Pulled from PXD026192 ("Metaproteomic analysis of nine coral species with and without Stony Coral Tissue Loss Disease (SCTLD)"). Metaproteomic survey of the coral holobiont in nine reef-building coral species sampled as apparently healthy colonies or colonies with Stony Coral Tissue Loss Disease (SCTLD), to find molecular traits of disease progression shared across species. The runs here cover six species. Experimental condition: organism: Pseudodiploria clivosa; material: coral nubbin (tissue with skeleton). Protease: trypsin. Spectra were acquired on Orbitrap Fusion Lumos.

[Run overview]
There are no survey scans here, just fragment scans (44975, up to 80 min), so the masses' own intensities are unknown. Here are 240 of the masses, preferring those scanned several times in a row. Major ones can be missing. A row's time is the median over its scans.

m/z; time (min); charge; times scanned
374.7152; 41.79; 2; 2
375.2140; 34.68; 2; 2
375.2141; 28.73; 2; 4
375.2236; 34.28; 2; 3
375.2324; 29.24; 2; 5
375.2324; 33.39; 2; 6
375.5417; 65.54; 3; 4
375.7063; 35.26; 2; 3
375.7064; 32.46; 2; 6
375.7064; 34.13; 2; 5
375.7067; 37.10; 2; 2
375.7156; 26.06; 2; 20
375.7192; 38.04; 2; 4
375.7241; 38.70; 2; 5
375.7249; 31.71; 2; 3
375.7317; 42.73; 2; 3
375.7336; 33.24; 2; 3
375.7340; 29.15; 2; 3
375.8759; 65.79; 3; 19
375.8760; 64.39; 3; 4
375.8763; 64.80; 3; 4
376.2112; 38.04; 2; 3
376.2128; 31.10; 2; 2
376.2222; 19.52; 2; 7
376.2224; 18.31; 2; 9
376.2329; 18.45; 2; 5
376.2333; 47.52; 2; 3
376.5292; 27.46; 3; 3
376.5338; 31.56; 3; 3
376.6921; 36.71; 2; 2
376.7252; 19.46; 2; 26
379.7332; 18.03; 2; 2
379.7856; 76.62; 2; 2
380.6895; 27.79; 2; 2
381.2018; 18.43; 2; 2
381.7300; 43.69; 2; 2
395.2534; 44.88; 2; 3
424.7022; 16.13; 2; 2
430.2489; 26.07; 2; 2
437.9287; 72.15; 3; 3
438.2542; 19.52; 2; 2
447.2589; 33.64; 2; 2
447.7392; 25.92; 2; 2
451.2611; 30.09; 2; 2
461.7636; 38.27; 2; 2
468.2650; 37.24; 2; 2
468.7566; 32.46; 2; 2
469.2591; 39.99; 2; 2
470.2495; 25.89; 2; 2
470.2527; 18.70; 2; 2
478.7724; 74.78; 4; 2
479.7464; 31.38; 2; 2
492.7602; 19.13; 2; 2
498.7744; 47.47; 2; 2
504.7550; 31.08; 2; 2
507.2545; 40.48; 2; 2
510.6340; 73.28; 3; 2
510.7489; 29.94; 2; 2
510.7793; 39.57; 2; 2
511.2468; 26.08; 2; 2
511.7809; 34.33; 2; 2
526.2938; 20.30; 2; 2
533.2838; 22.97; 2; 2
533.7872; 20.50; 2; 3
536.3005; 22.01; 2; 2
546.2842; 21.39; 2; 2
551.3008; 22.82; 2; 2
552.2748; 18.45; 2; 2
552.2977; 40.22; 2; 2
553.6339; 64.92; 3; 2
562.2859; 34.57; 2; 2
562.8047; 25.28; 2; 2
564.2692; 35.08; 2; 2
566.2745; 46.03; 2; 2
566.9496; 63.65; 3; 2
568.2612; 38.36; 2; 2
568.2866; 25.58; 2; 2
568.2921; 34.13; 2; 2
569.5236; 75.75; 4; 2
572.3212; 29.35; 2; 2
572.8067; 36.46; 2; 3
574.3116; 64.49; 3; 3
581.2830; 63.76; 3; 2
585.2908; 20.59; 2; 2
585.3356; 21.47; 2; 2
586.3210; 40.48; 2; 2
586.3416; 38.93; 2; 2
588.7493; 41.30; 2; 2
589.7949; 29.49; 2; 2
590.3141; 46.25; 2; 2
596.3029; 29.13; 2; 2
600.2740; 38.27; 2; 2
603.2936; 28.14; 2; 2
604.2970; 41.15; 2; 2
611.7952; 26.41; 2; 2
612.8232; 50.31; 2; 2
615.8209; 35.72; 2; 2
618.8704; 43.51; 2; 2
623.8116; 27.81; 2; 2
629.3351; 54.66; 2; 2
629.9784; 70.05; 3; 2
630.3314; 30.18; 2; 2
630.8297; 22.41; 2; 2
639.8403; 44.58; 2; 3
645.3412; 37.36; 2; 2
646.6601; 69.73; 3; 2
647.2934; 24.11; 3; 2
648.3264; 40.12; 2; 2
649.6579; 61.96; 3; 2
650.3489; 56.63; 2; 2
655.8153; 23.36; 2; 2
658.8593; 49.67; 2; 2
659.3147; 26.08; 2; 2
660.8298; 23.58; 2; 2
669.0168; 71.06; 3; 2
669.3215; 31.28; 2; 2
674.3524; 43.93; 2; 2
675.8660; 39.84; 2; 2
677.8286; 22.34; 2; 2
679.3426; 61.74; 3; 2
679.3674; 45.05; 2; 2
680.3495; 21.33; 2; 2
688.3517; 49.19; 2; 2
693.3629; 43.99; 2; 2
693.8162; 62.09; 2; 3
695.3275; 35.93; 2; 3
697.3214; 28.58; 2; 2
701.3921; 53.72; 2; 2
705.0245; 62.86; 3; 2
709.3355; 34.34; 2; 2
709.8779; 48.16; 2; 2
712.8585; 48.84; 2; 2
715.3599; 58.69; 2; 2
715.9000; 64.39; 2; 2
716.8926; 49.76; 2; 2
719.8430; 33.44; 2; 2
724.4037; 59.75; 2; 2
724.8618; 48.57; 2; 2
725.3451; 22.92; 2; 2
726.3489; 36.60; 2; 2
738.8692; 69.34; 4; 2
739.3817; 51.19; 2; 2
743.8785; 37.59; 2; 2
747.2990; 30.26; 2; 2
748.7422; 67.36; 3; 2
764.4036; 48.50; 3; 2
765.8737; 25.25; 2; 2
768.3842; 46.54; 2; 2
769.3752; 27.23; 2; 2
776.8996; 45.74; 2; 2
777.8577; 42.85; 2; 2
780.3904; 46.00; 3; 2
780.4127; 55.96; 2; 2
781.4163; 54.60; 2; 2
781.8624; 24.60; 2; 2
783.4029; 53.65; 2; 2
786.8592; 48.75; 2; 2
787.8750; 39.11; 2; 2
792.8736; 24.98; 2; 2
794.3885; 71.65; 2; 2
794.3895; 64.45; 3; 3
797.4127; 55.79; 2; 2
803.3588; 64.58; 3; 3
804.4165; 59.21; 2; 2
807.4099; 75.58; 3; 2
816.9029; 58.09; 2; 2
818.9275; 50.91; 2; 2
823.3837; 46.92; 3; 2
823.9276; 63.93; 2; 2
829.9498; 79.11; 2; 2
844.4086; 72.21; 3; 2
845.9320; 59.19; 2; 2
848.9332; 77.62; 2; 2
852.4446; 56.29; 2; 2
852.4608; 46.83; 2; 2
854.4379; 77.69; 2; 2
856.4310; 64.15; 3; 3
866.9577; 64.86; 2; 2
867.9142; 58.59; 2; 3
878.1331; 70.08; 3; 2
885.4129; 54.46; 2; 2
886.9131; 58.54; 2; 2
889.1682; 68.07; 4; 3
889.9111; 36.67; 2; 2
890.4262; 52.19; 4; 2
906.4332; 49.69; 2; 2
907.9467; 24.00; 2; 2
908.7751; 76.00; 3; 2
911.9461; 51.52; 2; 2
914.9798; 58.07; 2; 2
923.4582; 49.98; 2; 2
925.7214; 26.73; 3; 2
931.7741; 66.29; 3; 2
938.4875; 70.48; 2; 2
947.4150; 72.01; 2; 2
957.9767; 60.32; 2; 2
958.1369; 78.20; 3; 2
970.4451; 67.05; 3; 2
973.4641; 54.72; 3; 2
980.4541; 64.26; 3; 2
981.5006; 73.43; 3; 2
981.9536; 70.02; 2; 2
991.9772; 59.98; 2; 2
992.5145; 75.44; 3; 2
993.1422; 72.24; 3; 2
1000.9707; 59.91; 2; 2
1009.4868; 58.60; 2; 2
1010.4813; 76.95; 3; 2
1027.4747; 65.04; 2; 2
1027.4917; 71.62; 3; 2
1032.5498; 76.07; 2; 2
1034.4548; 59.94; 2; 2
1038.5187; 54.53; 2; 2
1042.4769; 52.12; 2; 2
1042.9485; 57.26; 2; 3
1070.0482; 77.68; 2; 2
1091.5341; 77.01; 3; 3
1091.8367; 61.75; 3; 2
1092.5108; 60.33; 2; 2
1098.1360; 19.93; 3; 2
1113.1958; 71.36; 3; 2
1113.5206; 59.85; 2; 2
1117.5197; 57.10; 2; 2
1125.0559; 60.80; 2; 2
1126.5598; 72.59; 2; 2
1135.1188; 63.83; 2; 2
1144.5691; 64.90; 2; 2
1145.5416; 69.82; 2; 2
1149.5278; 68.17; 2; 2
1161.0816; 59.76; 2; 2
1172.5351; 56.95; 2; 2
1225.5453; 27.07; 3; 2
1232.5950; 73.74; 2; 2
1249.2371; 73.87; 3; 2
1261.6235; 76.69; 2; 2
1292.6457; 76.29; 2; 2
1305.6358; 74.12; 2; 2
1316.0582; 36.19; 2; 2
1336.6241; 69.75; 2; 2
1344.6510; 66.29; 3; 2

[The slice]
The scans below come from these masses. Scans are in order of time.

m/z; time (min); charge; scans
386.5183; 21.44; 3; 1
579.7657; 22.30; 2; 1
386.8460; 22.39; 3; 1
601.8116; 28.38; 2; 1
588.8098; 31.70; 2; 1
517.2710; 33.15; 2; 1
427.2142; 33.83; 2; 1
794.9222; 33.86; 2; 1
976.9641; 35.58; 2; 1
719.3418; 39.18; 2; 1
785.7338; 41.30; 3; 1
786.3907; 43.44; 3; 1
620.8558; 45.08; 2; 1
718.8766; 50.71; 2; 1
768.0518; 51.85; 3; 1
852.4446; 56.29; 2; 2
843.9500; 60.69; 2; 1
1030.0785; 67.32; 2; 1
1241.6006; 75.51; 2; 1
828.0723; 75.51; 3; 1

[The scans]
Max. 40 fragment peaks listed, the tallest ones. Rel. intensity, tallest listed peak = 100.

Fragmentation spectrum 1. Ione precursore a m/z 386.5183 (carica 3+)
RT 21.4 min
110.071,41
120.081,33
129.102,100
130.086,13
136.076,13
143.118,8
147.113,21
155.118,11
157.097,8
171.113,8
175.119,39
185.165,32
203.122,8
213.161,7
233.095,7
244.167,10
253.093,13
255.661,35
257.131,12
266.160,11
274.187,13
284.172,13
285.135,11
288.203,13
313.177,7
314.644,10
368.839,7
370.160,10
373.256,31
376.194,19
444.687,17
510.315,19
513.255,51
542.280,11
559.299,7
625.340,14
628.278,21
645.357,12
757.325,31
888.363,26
Suggested sequence: LGVMEDHSNR
Match confidence: 99%
Alternatives: -
Annotation:
175.12	y1
376.19	y3
513.26	y4
257.13	y4++
628.28	y5
314.64	y5++
757.33	y6
888.36	y7
444.69	y7++
171.11	b2
370.16	y6-H2O++
143.12	a2
110.07	imm. H

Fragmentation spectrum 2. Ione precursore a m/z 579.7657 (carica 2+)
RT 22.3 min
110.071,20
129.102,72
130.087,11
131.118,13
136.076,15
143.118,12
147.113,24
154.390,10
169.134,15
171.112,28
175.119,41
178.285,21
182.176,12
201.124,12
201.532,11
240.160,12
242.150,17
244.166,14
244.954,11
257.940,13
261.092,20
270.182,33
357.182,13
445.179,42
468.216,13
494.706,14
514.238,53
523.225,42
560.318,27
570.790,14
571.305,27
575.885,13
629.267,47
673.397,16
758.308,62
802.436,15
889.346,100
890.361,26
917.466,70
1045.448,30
Relative to scan 1, this peptide measures about 0.98 Da heavier. The peaks in common include scan 1's b2 and y1. Shifted by that mass, divided by the ion's charge: that scan's y4 to 514.24, y5 to 629.27, y6 to 758.31, y7 to 889.35, y7++ to 445.18.
Suggested sequence: LGVMEDHSN[Deamidated]R
Match confidence: 98%
Alternatives: -
Annotation:
175.12	y1
514.24	y4
629.27	y5
758.31	y6
889.35	y7
445.18	y7++
494.71	y8++
1045.45	y9
523.23	y9++
171.11	b2
270.18	b3
143.12	a2
261.09	int. ME
110.07	imm. H

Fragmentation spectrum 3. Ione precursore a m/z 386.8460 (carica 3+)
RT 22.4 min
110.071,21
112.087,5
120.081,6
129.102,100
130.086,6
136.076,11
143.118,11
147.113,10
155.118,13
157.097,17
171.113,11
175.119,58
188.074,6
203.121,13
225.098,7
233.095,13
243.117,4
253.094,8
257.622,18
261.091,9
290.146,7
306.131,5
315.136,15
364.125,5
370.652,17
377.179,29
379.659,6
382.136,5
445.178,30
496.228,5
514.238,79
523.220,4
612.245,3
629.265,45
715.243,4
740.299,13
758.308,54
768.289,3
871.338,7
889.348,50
The same neutral mass as scan 2, at another charge and at about the same time. Recurring here: that scan's b2, y1, y4, y5, y6, y7, y7++ and y9++.
Suggested sequence: LGVMEDHSN[Deamidated]R
Match confidence: 99%
Alternatives: -
Annotation:
175.12	y1
290.15	y2
377.18	y3
514.24	y4
257.62	y4++
629.27	y5
315.14	y5++
758.31	y6
379.66	y6++
889.35	y7
445.18	y7++
523.22	y9++
171.11	b2
496.23	y4-H2O
306.13	y5-H2O++
740.30	y6-H2O
370.65	y6-H2O++
871.34	y7-H2O
143.12	a2
129.10	int. GV-CO
157.10	int. GV
225.10	int. HS
233.10	int. ME-CO
253.09	int. DH
261.09	int. ME
364.13	int. EDH-H2O
382.14	int. EDH
110.07	imm. H
112.09	imm. R-NH3

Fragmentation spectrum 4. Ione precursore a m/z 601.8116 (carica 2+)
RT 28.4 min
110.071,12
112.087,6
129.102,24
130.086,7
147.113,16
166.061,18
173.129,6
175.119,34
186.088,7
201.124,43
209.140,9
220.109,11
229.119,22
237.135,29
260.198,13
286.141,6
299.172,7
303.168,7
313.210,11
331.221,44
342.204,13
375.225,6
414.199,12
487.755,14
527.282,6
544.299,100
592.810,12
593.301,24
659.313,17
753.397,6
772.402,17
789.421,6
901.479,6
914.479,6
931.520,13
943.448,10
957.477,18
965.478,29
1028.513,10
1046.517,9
Suggested sequence: DLGQLTEDRR
Match confidence: 99%
Alternatives: -
Annotation:
175.12	y1
331.22	y2
789.42	y6
487.76	y8++
544.30	y9++
229.12	b2
286.14	b3
414.20	b4
527.28	b5
1028.51	b9
313.21	y2-H2O
659.31	y5-NH3
772.40	y6-NH3
957.48	y8-NH3
201.12	a2
592.81	precursor-H2O++
593.30	precursor-NH3++
186.09	int. GQ
299.17	int. LGQ
112.09	imm. R-NH3

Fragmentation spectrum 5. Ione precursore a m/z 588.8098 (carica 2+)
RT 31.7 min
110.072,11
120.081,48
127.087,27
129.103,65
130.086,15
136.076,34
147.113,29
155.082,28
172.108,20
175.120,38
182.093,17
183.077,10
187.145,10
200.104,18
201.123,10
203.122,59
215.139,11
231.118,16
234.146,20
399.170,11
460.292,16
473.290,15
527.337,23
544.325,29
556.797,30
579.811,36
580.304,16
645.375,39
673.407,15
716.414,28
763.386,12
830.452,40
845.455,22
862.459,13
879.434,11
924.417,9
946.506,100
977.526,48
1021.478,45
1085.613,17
Suggested sequence: QAFNAATAINR
Match confidence: 98%
Alternatives: -
Annotation:
175.12	y1
473.29	y4
645.38	y6
716.41	y7
830.45	y8
977.53	y9
200.10	b2
182.09	b2-H2O
183.08	b2-NH3
172.11	a2
579.81	precursor-H2O++
580.30	precursor-NH3++
120.08	imm. F

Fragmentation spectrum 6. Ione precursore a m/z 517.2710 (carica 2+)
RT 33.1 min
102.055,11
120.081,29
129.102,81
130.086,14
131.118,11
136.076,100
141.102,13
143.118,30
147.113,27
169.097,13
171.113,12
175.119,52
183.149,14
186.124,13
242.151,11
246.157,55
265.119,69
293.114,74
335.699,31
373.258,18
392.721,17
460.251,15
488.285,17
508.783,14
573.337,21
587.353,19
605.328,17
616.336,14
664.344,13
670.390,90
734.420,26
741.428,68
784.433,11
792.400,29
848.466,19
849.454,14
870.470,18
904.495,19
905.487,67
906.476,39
Suggested sequence: YEAPLVN[Deamidated]AR
Match confidence: 99%
Alternatives: -
Annotation:
175.12	y1
246.16	y2
460.25	y4
573.34	y5
670.39	y6
335.70	y6++
741.43	y7
870.47	y8
293.11	b2
265.12	a2
141.10	int. AP-CO
169.10	int. AP
102.06	imm. E
136.08	imm. Y

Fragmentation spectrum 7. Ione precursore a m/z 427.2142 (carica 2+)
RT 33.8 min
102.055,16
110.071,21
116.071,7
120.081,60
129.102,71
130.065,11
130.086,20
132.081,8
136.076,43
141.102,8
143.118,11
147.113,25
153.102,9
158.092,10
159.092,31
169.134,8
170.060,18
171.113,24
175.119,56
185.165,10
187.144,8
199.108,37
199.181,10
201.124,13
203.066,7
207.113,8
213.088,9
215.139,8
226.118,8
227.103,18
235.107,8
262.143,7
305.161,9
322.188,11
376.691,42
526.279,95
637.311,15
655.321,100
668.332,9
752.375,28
Suggested sequence: TPEGFFR
Match confidence: 99%
Alternatives: -
Annotation:
175.12	y1
322.19	y2
526.28	y4
655.32	y5
752.38	y6
376.69	y6++
199.11	b2
158.09	y1-NH3
305.16	y2-NH3
637.31	y5-H2O
171.11	a2
227.10	int. PE
102.06	imm. E
120.08	imm. F

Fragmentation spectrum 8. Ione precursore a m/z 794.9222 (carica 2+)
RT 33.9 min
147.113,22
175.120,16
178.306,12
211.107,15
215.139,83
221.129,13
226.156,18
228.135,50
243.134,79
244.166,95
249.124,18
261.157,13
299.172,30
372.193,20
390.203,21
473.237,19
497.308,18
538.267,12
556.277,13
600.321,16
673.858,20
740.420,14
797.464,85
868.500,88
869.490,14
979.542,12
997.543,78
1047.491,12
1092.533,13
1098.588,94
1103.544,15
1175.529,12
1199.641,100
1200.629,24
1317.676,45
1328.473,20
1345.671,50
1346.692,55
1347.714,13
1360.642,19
Suggested sequence: Q[Deamidated]LFTTEAGSRPGVPK
Match confidence: 98%
Alternatives: -
Annotation:
147.11	y1
244.17	y2
497.31	y5
797.46	y8
868.50	y9
997.54	y10
1098.59	y11
1199.64	y12
600.32	y12++
673.86	y13++
243.13	b2
390.20	b3
1092.53	b10
1345.67	b13
226.16	y2-H2O
372.19	b3-H2O
473.24	b4-H2O
215.14	a2
1317.68	a13
221.13	int. FT-CO
249.12	int. FT

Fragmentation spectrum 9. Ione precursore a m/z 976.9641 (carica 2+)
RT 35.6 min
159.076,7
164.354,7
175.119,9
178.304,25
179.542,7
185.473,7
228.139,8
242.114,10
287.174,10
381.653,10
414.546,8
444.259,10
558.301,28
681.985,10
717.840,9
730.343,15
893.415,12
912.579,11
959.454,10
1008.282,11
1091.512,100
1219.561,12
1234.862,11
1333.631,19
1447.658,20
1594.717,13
Suggested sequence: TGTVFNNQPTYGDNPTAR
Match confidence: 99%
Alternatives: -
Annotation:
175.12	y1
444.26	y4
558.30	y5
730.34	y7
893.42	y8
1091.51	y10
1219.56	y11
1333.63	y12
1447.66	y13
1594.72	y14
159.08	b2
959.45	b9
242.11	b3-H2O

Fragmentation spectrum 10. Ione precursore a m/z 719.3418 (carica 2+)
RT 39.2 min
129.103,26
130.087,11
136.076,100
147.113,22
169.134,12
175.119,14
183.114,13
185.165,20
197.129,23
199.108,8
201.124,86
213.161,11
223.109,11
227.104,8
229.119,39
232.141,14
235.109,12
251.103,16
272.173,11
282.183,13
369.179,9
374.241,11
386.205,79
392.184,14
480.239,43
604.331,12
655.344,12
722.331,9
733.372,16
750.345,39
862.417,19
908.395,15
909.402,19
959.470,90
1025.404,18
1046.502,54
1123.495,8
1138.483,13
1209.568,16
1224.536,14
Suggested sequence: DLYSPEETENLK
Match confidence: 99%
Alternatives: -
Annotation:
147.11	y1
374.24	y3
604.33	y5
733.37	y6
862.42	y7
959.47	y8
480.24	y8++
1046.50	y9
1209.57	y10
229.12	b2
392.18	b3
129.10	y1-H2O
130.09	y1-NH3
201.12	a2
199.11	int. PE-CO
223.11	int. YS-CO
227.10	int. PE
251.10	int. YS
136.08	imm. Y

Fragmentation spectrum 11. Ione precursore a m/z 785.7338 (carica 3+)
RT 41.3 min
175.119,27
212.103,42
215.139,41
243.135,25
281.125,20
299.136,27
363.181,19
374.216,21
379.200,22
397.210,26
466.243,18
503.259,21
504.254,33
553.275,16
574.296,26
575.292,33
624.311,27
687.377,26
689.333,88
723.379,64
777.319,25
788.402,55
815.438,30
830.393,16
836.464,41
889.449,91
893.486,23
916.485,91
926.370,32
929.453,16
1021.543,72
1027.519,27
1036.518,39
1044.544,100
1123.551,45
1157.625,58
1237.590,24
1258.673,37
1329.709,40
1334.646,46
Suggested sequence: GTGLHSAVLGQPNSFTVNASNAGR
Match confidence: 99%
Alternatives: -
Annotation:
175.12	y1
504.25	y5
575.29	y6
689.33	y7
788.40	y8
889.45	y9
1036.52	y10
1123.55	y11
1237.59	y12
1334.65	y13
466.24	b5
553.28	b6
624.31	b7
723.38	b8
836.46	b9
893.49	b10
1021.54	b11
212.10	int. PN
281.13	int. PNS-H2O
299.14	int. PNS

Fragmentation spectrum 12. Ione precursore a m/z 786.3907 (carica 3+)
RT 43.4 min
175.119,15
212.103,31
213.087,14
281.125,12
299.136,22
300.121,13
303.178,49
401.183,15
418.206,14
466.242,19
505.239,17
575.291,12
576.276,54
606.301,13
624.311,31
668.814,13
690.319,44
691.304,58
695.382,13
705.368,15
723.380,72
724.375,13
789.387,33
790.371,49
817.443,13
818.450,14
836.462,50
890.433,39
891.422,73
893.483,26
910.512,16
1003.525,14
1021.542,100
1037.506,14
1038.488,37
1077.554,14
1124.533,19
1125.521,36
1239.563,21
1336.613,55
Relative to scan 11, this peptide measures about 1.97 Da heavier. Recurring here: that scan's b5, b7, b8, b9, b10, b11 and y1. Shifted by that mass: scan 11's y7 to 691.30, y8 to 790.37, y9 to 891.42, y10 to 1038.49, y11 to 1125.52.
Suggested sequence: GTGLHSAVLGQPNSFTVN[Deamidated]ASN[Deamidated]AGR
Match confidence: 75%
Alternatives: GTGLHSAVLGQPN[Deamidated]SFTVNASN[Deamidated]AGR (20%)
Too few site-determining ions to place the modification firmly.
Annotation for the leading candidate:
175.12	y1
303.18	y3
418.21	y4
505.24	y5
576.28	y6
691.30	y7
790.37	y8
891.42	y9
1038.49	y10
1125.52	y11
1239.56	y12
1336.61	y13
668.81	y13++
466.24	b5
624.31	b7
723.38	b8
836.46	b9
893.48	b10
1021.54	b11
401.18	y4-NH3
606.30	b7-H2O
705.37	b8-H2O
818.45	b9-H2O
1003.53	b11-H2O
695.38	a8
212.10	int. PN
281.13	int. PNS-H2O
299.14	int. PNS

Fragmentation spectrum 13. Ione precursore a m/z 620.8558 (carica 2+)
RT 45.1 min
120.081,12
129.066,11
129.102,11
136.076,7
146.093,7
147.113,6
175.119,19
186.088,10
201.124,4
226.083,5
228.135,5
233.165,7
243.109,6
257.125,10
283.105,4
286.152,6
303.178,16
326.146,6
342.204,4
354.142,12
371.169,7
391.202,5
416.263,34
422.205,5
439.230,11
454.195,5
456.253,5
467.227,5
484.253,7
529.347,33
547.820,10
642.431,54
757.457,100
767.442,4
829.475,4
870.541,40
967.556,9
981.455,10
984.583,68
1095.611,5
Suggested sequence: AGQNLDLLLQR
Match confidence: 99%
Alternatives: -
Annotation:
175.12	y1
303.18	y2
416.26	y3
529.35	y4
642.43	y5
757.46	y6
870.54	y7
984.58	y8
129.07	b2
257.13	b3
371.17	b4
484.25	b5
286.15	y2-NH3
967.56	y8-NH3
1095.61	y9-NH3
547.82	y9-H2O++
354.14	b4-NH3
467.23	b5-NH3
186.09	int. GQ
228.14	int. NL
243.11	int. QN
342.20	int. LDL

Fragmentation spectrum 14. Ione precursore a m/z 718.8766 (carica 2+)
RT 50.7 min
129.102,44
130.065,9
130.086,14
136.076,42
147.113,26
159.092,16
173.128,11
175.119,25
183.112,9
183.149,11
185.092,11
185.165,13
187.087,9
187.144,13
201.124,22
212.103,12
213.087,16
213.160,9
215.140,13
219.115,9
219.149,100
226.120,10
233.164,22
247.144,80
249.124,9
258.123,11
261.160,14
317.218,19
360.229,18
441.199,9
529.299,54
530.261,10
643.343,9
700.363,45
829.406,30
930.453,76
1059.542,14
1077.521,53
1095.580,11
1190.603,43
Suggested sequence: FVLFTEGNPDGLK
Match confidence: 99%
Alternatives: -
Annotation:
147.11	y1
317.22	y3
529.30	y5
643.34	y6
700.36	y7
829.41	y8
930.45	y9
1077.52	y10
1190.60	y11
247.14	b2
360.23	b3
129.10	y1-H2O
130.09	y1-NH3
530.26	y10-H2O++
219.15	a2
185.09	int. PD-CO
185.17	int. VL-CO
212.10	int. NP
213.09	int. PD
213.16	int. VL
233.16	int. LF-CO
249.12	int. FT
261.16	int. LF

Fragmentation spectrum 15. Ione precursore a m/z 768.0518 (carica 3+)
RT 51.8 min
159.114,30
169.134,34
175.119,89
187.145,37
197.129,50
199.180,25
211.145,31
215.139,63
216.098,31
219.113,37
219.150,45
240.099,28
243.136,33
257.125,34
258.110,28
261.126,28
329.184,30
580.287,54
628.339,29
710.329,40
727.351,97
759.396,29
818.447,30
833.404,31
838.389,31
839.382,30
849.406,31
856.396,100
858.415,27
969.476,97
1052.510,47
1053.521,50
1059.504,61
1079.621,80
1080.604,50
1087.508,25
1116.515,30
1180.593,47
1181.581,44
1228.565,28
Suggested sequence: FANTLVGVQQQM[Oxidation]LEFNQYR
Match confidence: 90%
Alternatives: -
Annotation:
175.12	y1
580.29	y4
727.35	y5
856.40	y6
969.48	y7
1116.52	y8
219.11	b2
710.33	y5-NH3
838.39	y6-H2O
1052.51	y8-CH4SO
628.34	b6-H2O
329.18	int. NTL
1053.52	y8-CH4SO isotope

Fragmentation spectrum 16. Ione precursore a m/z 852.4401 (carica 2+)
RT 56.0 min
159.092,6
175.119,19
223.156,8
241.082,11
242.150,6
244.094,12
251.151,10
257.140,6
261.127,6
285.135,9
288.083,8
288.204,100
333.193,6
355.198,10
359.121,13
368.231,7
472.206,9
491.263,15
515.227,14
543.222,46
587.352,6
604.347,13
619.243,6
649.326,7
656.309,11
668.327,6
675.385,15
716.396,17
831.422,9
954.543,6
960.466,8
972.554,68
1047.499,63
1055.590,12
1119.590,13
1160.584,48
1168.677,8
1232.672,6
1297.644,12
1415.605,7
Suggested sequence: LN[Deamidated]N[Deamidated]GALM[Oxidation]PSIALGTWK
Match confidence: 90%
Alternatives: -
Annotation:
333.19	y2
491.26	y4
604.35	y5
675.39	y6
972.55	y9
1119.59	y10
1232.67	y11
472.21	b5
954.54	y9-H2O
1055.59	y10-CH4SO
1168.68	y11-CH4SO
668.33	b7-CH4SO
242.15	int. GAL
244.09	int. N[Deamidated]GA
288.08	int. N[Deamidated]N[Deamidated]G
359.12	int. N[Deamidated]N[Deamidated]GA
159.09	imm. W

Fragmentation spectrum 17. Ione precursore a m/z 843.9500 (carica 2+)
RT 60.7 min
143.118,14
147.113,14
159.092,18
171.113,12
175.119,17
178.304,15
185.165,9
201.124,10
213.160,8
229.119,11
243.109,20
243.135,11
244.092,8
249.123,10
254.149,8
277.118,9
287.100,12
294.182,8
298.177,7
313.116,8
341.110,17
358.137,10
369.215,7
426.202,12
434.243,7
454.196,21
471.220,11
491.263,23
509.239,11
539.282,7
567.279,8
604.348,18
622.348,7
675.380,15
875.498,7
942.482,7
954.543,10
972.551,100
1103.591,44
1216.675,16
Compared with scan 16, this peptide measures about 16.98 Da lighter. The peaks in common include scan 16's y4, y5, y6 and y9.
Suggested sequence: LN[Deamidated]NGALMPSIALGTWK
Match confidence: 85%
Alternatives: LNN[Deamidated]GALMPSIALGTWK (15%)
Too few site-determining ions to place the modification firmly.
Annotation for the leading candidate:
147.11	y1
434.24	y3
491.26	y4
604.35	y5
675.38	y6
875.50	y8
972.55	y9
1103.59	y10
1216.68	y11
229.12	b2
471.22	b5
954.54	y9-H2O
454.20	b5-NH3
567.28	b6-NH3
201.12	a2
143.12	int. LG-CO
171.11	int. LG
243.11	int. NGA
287.10	int. N[Deamidated]NG
298.18	int. PSI
358.14	int. N[Deamidated]NGA
369.22	int. PSIA
159.09	imm. W

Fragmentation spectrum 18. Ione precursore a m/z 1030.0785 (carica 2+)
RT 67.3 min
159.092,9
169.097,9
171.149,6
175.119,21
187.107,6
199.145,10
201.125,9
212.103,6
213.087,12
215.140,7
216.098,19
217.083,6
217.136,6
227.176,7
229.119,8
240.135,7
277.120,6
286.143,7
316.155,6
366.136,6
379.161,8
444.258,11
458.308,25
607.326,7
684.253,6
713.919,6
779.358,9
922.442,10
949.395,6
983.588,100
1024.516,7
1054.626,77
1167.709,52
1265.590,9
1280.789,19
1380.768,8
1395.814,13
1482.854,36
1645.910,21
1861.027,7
Suggested sequence: VVSQYSN[Deamidated]LLAPITVDAVLR
Match confidence: 99%
Alternatives: -
Annotation:
175.12	y1
458.31	y4
983.59	y9
1054.63	y10
1167.71	y11
1280.79	y12
1395.81	y13
1482.85	y14
1645.91	y15
199.15	b2
779.36	b7
171.15	a2
169.10	int. AP
187.11	int. VS
201.13	int. TV
215.14	int. IT
216.10	int. SQ
227.18	int. LL
229.12	int. N[Deamidated]L
379.16	int. SQY

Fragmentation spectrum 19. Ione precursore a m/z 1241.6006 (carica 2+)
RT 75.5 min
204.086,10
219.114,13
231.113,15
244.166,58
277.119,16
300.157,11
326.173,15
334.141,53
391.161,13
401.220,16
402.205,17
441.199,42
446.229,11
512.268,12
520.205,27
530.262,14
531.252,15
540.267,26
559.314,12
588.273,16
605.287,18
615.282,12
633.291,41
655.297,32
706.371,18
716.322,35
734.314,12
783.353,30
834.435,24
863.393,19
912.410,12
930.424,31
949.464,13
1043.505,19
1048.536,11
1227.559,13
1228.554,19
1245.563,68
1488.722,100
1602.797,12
Suggested sequence: DAFEGLFTIPVEN[Deamidated]VN[Deamidated]QFLSDPK
Match confidence: 95%
Alternatives: -
Annotation:
244.17	y2
446.23	y4
559.31	y5
706.37	y6
834.44	y7
949.46	y8
1048.54	y9
1488.72	y13
334.14	b3
520.21	b5
633.29	b6
615.28	b6-H2O
863.39	b8-H2O
219.11	int. AF
277.12	int. FE
300.16	int. EGL
326.17	int. PVE
391.16	int. N[Deamidated]QF
441.20	int. PVEN[Deamidated]
540.27	int. PVEN[Deamidated]V
655.30	int. PVEN[Deamidated]VN[Deamidated]

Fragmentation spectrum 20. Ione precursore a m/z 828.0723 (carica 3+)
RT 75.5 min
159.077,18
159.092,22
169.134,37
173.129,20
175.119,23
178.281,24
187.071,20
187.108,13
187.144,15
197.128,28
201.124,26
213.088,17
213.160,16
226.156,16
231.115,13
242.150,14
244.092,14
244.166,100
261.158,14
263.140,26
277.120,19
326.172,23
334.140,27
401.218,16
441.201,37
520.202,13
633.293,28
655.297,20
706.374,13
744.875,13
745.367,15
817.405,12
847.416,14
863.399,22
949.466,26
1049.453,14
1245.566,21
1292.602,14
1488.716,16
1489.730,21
The same neutral mass as scan 19, in a different charge state and at about the same time. The peaks in common include scan 19's b3, b5, b6, y2, y6, y8 and y13.
Suggested sequence: DAFEGLFTIPVEN[Deamidated]VN[Deamidated]QFLSDPK
Match confidence: 80%
Alternatives: DAFEGLFTIPVEN[Deamidated]VNQ[Deamidated]FLSDPK (5%); other (15%)
Too few site-determining ions to place the modification firmly.
Annotation for the leading candidate:
244.17	y2
706.37	y6
949.47	y8
1292.60	y11
1488.72	y13
744.88	y13++
187.07	b2
334.14	b3
520.20	b5
633.29	b6
226.16	y2-H2O
817.41	y7-NH3
863.40	b8-H2O
159.08	a2
326.17	int. PVE
441.20	int. PVEN[Deamidated]
655.30	int. PVEN[Deamidated]VN[Deamidated]
1489.73	y13 isotope

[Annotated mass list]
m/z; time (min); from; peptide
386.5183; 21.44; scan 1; LGVMEDHSNR
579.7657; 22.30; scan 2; LGVMEDHSN[Deamidated]R
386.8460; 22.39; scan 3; LGVMEDHSN[Deamidated]R
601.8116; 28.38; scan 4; DLGQLTEDRR
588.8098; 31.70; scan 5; QAFNAATAINR
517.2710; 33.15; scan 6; YEAPLVN[Deamidated]AR
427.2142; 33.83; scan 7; TPEGFFR
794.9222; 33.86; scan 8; Q[Deamidated]LFTTEAGSRPGVPK
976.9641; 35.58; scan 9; TGTVFNNQPTYGDNPTAR
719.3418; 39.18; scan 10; DLYSPEETENLK
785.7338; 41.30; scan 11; GTGLHSAVLGQPNSFTVNASNAGR
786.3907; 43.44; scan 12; GTGLHSAVLGQPNSFTVN[Deamidated]ASN[Deamidated]AGR (site uncertain)
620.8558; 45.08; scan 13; AGQNLDLLLQR
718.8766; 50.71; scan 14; FVLFTEGNPDGLK
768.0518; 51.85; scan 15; FANTLVGVQQQM[Oxidation]LEFNQYR
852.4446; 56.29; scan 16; LN[Deamidated]N[Deamidated]GALM[Oxidation]PSIALGTWK
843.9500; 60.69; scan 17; LN[Deamidated]NGALMPSIALGTWK (site uncertain)
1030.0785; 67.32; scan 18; VVSQYSN[Deamidated]LLAPITVDAVLR
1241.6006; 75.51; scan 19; DAFEGLFTIPVEN[Deamidated]VN[Deamidated]QFLSDPK
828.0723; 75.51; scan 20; DAFEGLFTIPVEN[Deamidated]VN[Deamidated]QFLSDPK (site uncertain)